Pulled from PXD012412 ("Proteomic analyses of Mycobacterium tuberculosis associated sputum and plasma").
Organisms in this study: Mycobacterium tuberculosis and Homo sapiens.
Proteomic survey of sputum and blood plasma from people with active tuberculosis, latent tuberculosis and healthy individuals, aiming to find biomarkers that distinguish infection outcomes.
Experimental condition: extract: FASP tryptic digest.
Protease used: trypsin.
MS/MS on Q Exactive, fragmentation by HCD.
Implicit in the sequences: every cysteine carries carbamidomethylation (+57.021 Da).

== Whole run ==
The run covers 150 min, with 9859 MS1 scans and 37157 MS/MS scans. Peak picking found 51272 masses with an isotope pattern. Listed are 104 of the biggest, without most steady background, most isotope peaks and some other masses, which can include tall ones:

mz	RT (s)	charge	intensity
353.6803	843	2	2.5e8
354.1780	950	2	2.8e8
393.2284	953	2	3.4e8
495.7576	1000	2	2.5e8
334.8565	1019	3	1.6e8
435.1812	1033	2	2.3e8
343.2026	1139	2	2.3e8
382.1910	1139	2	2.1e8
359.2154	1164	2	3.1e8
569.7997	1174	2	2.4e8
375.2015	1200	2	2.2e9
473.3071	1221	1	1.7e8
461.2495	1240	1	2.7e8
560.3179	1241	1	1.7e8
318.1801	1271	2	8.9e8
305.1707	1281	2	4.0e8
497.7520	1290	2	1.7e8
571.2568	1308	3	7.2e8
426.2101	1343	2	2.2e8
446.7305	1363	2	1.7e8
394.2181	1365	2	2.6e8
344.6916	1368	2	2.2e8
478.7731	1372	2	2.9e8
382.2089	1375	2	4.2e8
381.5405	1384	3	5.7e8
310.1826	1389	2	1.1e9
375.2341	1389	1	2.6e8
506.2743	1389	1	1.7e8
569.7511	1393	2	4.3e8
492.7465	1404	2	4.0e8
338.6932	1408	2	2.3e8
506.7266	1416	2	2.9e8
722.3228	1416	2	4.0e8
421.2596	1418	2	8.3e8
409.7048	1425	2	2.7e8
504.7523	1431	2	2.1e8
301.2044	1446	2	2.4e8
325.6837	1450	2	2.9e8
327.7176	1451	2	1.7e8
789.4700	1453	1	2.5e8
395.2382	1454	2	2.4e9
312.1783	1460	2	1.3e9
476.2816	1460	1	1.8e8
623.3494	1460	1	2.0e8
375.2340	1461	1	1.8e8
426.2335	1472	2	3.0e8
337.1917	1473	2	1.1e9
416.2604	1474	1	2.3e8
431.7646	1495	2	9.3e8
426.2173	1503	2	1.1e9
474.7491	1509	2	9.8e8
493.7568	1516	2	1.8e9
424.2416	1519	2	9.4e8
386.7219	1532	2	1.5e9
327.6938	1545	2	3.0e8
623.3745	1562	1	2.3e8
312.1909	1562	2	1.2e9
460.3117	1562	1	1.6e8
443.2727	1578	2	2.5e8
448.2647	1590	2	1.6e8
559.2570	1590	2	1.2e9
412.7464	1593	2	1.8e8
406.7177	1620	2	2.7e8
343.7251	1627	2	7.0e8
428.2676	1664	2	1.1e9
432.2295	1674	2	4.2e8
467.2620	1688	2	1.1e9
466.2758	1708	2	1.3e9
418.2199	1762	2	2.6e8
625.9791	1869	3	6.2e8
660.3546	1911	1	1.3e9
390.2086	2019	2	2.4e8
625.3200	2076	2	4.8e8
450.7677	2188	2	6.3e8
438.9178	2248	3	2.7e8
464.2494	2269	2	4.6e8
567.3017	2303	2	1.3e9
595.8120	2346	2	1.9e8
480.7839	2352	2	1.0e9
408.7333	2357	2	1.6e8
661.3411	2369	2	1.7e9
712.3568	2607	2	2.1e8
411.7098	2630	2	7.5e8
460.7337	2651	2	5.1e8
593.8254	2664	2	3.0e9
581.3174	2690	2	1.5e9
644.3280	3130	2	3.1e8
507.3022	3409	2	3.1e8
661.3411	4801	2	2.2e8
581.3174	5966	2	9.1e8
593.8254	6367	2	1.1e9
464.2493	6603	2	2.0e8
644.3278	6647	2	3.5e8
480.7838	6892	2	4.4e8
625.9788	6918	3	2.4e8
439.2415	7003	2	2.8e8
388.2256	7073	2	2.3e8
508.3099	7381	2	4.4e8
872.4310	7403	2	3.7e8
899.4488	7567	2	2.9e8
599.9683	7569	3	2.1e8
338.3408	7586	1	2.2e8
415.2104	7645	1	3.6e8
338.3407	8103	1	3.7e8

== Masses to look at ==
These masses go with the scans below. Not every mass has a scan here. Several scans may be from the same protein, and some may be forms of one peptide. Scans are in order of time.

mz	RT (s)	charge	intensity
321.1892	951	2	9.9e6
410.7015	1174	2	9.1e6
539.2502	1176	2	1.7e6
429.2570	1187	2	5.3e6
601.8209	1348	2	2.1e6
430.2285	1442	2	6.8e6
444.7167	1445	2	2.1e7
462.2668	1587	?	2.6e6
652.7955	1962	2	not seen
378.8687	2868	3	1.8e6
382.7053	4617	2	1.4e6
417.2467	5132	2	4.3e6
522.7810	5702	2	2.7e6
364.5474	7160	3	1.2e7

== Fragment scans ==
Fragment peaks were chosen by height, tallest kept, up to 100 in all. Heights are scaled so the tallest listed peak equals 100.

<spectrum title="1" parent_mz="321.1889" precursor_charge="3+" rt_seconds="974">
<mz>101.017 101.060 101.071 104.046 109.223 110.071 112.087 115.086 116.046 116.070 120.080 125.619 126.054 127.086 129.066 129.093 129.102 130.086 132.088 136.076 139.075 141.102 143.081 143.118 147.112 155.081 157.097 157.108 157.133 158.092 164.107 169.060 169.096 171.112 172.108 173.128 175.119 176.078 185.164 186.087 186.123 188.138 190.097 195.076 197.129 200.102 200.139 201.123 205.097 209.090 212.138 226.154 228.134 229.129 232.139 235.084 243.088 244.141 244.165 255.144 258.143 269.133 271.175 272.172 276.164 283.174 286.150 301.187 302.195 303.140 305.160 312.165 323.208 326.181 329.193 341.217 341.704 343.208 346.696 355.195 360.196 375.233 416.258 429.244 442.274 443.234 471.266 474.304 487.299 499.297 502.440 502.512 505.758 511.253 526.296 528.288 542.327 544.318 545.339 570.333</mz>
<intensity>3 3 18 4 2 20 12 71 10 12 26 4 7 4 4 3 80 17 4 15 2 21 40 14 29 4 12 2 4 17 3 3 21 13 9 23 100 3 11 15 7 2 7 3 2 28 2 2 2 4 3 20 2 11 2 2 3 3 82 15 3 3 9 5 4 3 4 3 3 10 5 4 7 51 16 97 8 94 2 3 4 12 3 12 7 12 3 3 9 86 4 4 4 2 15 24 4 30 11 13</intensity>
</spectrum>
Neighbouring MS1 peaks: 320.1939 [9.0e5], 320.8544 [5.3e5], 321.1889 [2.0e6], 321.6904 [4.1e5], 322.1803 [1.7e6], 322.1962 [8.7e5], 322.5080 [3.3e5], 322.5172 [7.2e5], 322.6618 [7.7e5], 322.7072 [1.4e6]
Peak labels: none
Proposed sequence: no peptide assigned

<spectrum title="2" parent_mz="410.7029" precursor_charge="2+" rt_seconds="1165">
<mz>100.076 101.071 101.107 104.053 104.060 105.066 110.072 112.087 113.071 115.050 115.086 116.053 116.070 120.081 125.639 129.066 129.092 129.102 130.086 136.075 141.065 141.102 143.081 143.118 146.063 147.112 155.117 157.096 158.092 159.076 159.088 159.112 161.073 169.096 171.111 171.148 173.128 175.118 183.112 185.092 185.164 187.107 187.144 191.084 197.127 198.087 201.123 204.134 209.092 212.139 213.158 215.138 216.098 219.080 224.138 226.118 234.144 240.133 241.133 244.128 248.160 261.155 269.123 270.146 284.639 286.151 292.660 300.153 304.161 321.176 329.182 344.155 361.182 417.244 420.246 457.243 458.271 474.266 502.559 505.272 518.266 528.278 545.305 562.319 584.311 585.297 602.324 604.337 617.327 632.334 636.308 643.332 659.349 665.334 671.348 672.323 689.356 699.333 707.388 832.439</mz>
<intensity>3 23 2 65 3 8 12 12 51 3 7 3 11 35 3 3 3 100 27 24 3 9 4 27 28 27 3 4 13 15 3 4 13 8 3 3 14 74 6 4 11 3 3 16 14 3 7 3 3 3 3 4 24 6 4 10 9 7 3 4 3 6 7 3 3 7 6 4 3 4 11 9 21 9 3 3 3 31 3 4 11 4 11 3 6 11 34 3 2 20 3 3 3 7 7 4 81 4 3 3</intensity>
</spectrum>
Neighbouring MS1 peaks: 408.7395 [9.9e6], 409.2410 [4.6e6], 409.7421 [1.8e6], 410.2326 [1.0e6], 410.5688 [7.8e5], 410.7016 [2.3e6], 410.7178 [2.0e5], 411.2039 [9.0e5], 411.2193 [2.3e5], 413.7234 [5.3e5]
Peak labels: y1 (175.118); y2 (304.161); y3 (417.244); y4 (545.305); y5 (602.324); y6 (689.356); b2 (219.080); y1-NH3 (158.092); y2-H2O (286.151); y4-NH3 (528.278); y5-H2O (584.311); y5-NH3 (585.297); y5-H2O++ (292.660); y6-H2O (671.348); y6-NH3 (672.323); a2 (191.084); Imm-Q (101.071); Imm-M (104.053); Imm-R-NH3 (112.087)
Proposed sequence: MSGQLER
Match confidence: 99%

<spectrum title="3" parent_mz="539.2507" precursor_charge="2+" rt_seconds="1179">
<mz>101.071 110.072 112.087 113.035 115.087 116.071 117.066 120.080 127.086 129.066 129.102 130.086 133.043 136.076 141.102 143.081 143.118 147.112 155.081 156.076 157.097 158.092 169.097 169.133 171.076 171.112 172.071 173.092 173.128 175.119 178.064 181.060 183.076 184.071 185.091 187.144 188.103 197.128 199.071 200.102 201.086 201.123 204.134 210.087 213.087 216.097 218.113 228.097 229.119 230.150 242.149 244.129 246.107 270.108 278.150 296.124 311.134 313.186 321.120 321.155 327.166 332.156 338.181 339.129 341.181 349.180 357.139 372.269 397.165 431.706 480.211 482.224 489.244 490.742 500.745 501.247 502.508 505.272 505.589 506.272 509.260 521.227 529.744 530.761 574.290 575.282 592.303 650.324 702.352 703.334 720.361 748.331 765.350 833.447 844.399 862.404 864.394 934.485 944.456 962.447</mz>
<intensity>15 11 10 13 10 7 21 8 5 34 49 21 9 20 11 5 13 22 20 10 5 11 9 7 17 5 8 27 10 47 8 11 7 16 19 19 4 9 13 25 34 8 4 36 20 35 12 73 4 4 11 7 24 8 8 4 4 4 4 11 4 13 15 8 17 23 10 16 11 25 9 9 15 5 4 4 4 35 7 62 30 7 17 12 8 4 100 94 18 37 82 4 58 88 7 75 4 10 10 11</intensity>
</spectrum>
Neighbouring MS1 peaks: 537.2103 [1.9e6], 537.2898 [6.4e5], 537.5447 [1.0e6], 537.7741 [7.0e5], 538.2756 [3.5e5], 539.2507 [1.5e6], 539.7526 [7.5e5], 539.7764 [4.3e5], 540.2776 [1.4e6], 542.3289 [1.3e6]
Peak labels: y1 (175.119); y2 (338.181); y4 (506.272); y6 (650.324); y7 (765.350); y8 (862.404); y8++ (431.706); b2 (216.097); y1-NH3 (158.092); y2-NH3 (321.155); y4-NH3 (489.244); y7-NH3 (748.331); y8-H2O (844.399); y9-NH3++ (480.211); b2-NH3 (199.071); b3-NH3 (296.124); a2 (188.103); PDG internal (270.108); PDGS internal (357.139); Imm-R-NH3 (112.087); Imm-Y (136.076)
Proposed sequence: TNPDGSPAYR
Match confidence: 99%

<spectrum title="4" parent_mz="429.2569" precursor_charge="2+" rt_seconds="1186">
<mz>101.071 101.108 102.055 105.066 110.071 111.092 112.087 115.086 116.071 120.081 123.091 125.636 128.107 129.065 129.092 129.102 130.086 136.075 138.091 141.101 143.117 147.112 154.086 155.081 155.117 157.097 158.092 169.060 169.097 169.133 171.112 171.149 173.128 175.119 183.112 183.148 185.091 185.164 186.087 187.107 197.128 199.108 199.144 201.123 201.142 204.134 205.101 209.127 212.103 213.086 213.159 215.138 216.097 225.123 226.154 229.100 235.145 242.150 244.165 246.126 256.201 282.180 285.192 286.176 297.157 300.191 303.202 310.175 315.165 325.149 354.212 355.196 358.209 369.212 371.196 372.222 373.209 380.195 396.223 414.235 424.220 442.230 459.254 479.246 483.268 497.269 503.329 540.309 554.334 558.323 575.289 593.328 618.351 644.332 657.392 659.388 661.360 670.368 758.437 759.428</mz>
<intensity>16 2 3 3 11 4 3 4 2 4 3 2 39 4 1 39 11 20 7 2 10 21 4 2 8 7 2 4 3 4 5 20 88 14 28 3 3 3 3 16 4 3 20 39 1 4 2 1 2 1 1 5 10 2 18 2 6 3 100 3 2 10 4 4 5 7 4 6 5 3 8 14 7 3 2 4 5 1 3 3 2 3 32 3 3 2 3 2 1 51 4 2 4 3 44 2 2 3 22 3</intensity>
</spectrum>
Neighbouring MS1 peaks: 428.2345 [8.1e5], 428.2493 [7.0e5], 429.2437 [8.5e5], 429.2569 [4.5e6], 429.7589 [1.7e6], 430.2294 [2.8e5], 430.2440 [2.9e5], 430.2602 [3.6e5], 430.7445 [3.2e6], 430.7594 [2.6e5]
Peak labels: y1 (116.071); y2 (244.165); y3 (372.222); y6 (657.392); y7 (758.437); b2 (201.123); y2-H2O (226.154); y3-H2O (354.212); y3-NH3 (355.196); b2-H2O (183.112); a2 (173.128); TAL internal (286.176); TQK internal (358.209); ALTQ internal (414.235); Imm-Q (101.071); Imm-K (101.108)
Proposed sequence: VTALTQKP
Match confidence: 95%

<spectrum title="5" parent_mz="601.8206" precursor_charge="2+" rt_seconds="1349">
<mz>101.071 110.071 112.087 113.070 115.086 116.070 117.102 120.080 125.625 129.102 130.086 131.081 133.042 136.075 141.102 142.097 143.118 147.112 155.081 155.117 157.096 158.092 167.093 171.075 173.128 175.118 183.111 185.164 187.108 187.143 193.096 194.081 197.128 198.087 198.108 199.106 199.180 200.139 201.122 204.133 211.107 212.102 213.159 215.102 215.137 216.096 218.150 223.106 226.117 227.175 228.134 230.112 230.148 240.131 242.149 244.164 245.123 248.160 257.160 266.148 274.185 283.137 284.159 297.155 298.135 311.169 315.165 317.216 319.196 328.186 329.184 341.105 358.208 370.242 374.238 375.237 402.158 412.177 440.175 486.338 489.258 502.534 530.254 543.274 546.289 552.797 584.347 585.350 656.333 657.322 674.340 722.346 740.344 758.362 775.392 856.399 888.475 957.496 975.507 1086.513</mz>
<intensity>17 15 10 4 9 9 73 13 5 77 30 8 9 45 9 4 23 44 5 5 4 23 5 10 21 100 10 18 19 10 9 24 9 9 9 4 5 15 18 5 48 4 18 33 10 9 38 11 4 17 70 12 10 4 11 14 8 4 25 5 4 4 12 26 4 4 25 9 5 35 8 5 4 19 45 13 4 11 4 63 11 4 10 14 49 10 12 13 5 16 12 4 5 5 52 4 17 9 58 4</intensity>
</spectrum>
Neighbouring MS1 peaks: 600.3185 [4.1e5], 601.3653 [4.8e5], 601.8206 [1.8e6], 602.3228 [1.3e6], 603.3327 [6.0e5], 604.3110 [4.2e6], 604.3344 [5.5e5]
Peak labels: y1 (147.112); y2 (218.150); y3 (317.216); y4 (374.238); y6 (546.289); y7 (674.340); y8 (775.392); y9 (888.475); y10 (975.507); b2 (228.134); b3 (315.165); y1-H2O (129.102); y1-NH3 (130.086); y2-NH3 (201.122); y7-H2O (656.333); y7-NH3 (657.322); y8-NH3 (758.362); y10-H2O (957.496); b2-NH3 (211.107); b3-H2O (297.155); b3-NH3 (298.135); a2 (200.139); TQGD internal (402.158); Imm-Q (101.071)
Proposed sequence: VQSLTQGDGVAK
Match confidence: 99%

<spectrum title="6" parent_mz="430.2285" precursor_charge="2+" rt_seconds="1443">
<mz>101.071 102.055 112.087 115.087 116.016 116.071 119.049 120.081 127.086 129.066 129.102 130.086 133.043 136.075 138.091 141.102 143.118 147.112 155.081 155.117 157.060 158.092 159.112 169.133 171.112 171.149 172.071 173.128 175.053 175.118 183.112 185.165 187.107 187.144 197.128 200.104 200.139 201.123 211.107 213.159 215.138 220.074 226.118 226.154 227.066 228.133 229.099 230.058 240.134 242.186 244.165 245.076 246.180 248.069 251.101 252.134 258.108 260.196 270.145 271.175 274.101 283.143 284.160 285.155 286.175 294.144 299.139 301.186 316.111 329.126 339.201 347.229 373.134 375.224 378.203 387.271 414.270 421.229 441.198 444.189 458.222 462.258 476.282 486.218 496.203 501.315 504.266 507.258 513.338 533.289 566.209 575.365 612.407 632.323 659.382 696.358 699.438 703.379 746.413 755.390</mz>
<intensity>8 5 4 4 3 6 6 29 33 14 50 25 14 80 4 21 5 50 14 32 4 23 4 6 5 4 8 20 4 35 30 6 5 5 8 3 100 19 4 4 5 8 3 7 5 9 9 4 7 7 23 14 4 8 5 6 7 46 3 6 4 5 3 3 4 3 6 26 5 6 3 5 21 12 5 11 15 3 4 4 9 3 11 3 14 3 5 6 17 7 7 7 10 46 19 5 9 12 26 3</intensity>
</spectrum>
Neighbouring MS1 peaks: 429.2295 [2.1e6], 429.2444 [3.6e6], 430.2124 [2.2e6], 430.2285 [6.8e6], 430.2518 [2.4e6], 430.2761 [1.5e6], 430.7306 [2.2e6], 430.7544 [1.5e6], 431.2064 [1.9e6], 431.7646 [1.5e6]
Peak labels: y1 (147.112); y2 (260.196); y3 (375.224); y4 (504.266); y6 (632.323); b2 (228.133); b3 (285.155); y1-H2O (129.102); y1-NH3 (130.086); y2-H2O (242.186); b2-NH3 (211.107); a2 (200.139); GAE internal (258.108); AED internal (316.111); GAED internal (373.134); Imm-E (102.055)
Proposed sequence: NIGAEDLK
Match confidence: 99%

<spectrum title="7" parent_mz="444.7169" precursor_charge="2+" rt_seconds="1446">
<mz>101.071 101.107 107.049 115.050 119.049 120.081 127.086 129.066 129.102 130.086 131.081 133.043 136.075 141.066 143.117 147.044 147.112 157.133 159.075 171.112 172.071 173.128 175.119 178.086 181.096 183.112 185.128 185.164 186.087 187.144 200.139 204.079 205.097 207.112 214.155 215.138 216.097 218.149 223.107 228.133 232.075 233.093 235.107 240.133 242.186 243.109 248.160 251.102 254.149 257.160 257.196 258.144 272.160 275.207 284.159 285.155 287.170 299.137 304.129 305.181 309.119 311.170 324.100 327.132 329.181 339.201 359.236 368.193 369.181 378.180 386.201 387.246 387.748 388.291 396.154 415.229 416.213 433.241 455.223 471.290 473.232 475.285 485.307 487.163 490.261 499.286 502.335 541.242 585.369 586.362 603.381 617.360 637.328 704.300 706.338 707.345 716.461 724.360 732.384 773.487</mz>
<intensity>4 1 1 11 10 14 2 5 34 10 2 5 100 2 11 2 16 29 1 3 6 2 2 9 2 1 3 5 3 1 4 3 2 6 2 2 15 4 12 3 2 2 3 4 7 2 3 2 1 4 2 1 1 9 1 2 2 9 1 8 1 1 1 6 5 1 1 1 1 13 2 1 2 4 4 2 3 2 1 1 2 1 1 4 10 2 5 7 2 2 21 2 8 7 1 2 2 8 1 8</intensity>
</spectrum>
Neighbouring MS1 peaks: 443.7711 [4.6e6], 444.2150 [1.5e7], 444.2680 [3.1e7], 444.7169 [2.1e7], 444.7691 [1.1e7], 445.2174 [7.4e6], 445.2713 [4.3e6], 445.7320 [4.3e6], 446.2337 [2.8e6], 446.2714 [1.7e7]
Peak labels: y1 (147.112); y2 (218.149); y3 (378.180); y4 (541.242); y5 (704.300); b2 (185.128); y1-H2O (129.102); y1-NH3 (130.086); y2-H2O (200.139); a2 (157.133); YYC internal (487.163); Imm-K (101.107); Imm-C(cam) (133.043); Imm-Y (136.075)
Proposed sequence: ALYYCAK
Match confidence: 75%
Could also be: something unlisted [25%]

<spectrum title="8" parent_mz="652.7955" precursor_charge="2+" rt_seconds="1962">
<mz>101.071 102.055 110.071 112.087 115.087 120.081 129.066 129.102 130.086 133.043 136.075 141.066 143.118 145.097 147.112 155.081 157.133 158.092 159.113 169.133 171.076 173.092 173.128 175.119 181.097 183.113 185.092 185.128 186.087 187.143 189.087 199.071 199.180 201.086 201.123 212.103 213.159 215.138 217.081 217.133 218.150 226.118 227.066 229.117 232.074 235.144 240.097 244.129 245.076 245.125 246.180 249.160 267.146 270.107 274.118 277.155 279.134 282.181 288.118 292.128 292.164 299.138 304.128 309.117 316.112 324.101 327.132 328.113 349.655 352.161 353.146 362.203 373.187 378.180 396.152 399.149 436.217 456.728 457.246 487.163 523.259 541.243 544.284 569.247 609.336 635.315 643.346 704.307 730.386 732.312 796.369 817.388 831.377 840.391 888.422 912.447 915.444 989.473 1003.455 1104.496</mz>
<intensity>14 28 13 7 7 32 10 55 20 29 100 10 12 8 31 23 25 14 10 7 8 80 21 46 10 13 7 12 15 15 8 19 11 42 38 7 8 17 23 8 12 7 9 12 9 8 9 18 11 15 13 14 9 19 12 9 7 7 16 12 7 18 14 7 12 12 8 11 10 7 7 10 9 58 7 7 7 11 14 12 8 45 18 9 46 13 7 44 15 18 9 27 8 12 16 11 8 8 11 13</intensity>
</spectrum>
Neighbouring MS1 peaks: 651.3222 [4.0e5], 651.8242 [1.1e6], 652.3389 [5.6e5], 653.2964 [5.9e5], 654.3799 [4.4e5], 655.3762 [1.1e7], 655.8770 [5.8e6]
Peak labels: y1 (147.112); y2 (218.150); y3 (378.180); y4 (541.243); y5 (704.307); y6 (817.388); y7 (888.422); y8 (989.473); y9 (1104.496); b2 (201.086); b3 (316.112); y1-H2O (129.102); y1-NH3 (130.086); y2-NH3 (201.123); b4-H2O (399.149); a2 (173.092); a3 (288.118); YYC internal (487.163); Imm-E (102.055); Imm-C(cam) (133.043); Imm-Y (136.075)
Proposed sequence: AEDTALYYCAK
Match confidence: 99%

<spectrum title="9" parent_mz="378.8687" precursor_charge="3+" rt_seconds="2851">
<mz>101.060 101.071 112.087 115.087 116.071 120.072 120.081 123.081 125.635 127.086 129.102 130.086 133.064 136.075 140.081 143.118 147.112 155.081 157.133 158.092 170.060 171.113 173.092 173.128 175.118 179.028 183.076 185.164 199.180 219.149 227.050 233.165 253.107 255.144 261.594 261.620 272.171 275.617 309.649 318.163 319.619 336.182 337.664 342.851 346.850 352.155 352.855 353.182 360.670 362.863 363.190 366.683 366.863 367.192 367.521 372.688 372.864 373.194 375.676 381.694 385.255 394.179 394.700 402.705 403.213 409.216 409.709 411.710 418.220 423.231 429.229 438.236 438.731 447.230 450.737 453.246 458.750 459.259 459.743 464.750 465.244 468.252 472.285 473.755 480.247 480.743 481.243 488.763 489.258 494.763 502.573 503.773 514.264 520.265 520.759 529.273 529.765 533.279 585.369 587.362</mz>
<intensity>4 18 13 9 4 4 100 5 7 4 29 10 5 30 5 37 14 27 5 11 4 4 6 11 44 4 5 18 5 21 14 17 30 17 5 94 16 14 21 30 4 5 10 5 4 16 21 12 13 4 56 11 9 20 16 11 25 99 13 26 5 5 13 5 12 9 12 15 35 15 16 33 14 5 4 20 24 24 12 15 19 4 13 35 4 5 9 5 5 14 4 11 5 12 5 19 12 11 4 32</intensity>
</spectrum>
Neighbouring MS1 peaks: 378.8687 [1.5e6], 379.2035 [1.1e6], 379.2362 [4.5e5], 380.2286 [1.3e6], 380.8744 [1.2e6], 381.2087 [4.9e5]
Peak labels: none
Proposed sequence: no peptide assigned

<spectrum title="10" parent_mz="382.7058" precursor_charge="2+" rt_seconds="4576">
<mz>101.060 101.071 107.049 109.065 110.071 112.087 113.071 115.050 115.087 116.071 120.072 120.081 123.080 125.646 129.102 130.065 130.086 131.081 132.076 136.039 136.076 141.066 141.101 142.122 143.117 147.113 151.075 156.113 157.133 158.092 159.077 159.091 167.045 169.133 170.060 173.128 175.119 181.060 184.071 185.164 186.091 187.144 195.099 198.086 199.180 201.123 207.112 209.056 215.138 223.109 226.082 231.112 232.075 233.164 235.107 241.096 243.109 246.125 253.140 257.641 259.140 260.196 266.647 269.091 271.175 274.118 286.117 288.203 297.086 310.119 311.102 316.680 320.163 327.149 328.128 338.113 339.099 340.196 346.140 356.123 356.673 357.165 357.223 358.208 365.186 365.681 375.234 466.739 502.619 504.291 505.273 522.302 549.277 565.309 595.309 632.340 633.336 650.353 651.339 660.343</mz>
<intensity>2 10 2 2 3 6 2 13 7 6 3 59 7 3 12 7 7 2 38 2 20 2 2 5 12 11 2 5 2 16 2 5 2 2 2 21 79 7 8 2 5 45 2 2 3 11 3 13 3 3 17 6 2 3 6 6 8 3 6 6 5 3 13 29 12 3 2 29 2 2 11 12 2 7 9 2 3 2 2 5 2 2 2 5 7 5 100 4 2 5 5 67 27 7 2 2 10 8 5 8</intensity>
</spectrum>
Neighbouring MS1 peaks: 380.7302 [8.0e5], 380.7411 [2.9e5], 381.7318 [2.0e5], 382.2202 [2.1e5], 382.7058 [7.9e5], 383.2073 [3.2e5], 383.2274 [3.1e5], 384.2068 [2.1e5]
Peak labels: none
Proposed sequence: unidentified

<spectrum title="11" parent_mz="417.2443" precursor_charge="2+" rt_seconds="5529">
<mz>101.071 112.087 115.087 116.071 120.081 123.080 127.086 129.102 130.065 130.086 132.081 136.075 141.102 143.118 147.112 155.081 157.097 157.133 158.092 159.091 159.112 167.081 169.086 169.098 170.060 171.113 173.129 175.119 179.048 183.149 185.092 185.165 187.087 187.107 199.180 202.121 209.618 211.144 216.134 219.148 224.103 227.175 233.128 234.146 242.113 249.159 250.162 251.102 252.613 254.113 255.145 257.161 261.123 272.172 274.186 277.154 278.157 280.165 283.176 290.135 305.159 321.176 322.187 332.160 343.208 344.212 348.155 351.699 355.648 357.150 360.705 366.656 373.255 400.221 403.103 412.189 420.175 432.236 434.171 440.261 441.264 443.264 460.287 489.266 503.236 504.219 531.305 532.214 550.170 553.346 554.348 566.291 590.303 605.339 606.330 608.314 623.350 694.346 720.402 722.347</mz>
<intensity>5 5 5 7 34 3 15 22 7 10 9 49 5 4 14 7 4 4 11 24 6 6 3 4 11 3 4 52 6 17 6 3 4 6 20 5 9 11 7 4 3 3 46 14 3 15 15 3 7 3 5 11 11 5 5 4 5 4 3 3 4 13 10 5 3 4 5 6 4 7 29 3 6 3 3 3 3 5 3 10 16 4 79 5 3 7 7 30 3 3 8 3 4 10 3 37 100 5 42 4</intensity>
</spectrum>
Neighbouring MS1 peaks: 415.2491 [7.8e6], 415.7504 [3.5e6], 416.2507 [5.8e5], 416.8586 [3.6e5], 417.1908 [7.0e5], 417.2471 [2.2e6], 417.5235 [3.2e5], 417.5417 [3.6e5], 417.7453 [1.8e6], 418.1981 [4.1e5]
Peak labels: y1 (175.119); y2 (274.186); y3 (373.255); y4 (460.287); y5 (623.350); y6 (720.402); y6++ (360.705); b2 (211.144); y1-NH3 (158.092); y2-NH3 (257.161); y4-NH3 (443.264); y5-H2O (605.339); y6-H2O++ (351.699); a2 (183.149); PYS internal (348.155); Imm-R-NH3 (112.087); Imm-Y (136.075)
Proposed sequence: LPYSVVR
Match confidence: 75%
Could also be: IPYSVVR [15%]

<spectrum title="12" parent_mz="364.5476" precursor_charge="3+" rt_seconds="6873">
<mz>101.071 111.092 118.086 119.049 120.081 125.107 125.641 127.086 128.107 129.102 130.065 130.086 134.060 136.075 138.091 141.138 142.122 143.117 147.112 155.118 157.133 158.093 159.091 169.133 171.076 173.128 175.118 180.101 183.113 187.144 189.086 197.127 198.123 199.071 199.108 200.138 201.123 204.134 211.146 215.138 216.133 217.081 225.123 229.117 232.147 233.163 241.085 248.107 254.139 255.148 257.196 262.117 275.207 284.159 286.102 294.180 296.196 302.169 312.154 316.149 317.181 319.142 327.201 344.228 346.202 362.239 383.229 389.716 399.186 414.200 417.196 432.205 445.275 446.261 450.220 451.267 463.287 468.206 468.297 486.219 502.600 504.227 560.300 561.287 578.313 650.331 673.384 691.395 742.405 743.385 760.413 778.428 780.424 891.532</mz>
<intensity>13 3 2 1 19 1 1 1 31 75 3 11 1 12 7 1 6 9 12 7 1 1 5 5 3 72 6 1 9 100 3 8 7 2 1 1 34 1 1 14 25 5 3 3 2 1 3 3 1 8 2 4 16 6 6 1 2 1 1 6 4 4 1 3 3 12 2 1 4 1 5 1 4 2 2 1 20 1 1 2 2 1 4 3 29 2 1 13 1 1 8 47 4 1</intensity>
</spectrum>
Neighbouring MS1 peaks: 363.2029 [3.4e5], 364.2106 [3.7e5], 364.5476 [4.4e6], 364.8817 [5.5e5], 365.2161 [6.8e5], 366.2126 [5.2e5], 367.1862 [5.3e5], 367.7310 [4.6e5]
Peak labels: y1 (147.112); y3 (362.239); y4 (463.287); y4++ (232.147); y6 (691.395); y6++ (346.202); y7 (778.428); y7++ (389.716); y8++ (446.261); b2 (201.123); y1-H2O (129.102); y1-NH3 (130.086); y2-H2O (216.133); y3-H2O (344.228); y4-H2O (445.275); y6-H2O (673.384); y7-H2O (760.413); b2-H2O (183.113); b3-H2O (296.196); b4-H2O (383.229); a2 (173.128); SVE internal (316.149); TKS internal (317.181); SVET internal (417.196)
Proposed sequence: SLISVETKSK
Match confidence: 60%
Could also be: SLIVSETKSK [15%]; something unlisted [25%]

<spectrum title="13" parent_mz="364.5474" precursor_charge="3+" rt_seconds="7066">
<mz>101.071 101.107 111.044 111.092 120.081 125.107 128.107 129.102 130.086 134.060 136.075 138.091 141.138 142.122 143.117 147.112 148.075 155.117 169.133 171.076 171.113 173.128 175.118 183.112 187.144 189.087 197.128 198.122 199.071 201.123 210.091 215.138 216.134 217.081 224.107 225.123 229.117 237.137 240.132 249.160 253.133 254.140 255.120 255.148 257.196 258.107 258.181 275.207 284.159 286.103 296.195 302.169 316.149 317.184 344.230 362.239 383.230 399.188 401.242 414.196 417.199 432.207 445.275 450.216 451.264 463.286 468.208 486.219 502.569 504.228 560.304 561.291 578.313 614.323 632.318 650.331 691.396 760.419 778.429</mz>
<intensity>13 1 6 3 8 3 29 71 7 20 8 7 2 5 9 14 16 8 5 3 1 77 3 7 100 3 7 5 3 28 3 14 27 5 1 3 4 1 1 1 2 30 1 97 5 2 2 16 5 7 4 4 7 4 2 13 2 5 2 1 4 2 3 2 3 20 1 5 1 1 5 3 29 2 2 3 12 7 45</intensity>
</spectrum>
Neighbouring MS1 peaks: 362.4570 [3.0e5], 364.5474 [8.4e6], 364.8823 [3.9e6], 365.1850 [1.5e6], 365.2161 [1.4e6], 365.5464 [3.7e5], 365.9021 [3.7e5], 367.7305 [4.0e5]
Peak labels: y1 (147.112); y3 (362.239); y4 (463.286); y7 (778.429); b2 (201.123); y1-H2O (129.102); y1-NH3 (130.086); y2-H2O (216.134); y3-H2O (344.230); y4-H2O (445.275); y7-H2O (760.419); b2-H2O (183.112); b3-H2O (296.195); a2 (173.128); VSE internal (316.149); VSET internal (417.199); Imm-K (101.107)
Proposed sequence: SLIVSETKSK
Match confidence: 80%
Could also be: SLISVETKSK [10%]; SLIVSETSKK [5%]

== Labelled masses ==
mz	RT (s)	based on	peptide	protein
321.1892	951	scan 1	not assigned	-
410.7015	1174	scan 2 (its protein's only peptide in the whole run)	MSGQLER	TMEM120B (rests on one peptide)
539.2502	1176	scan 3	TNPDGSPAYR	C3
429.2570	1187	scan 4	VTALTQKP	SIGLEC16 (or a close relative)
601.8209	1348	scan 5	VQSLTQGDGVAK	C3
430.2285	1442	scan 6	NIGAEDLK	LCP1
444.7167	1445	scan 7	ALYYCAK (uncertain)	IGHV3-43D (or a close relative), if the peptide is right
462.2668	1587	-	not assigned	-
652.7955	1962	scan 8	AEDTALYYCAK	IGHV3-43D (or a close relative)
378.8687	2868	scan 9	not assigned	-
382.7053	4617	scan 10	not assigned	-
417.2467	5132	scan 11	LPYSVVR (I or L uncertain)	C3 (or a close relative)
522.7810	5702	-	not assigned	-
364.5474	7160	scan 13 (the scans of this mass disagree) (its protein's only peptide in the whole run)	SLIVSETKSK (uncertain)	RIF1, if the peptide is right (rests on one peptide)

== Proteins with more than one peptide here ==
- Scans 3, 5 and 11: 3 peptides of Complement C3 (C3, P01024). These scans cover residues 377-386, 397-408 and 835-841 of its 1663 residues. 1 of the peptides could also come from a close relative.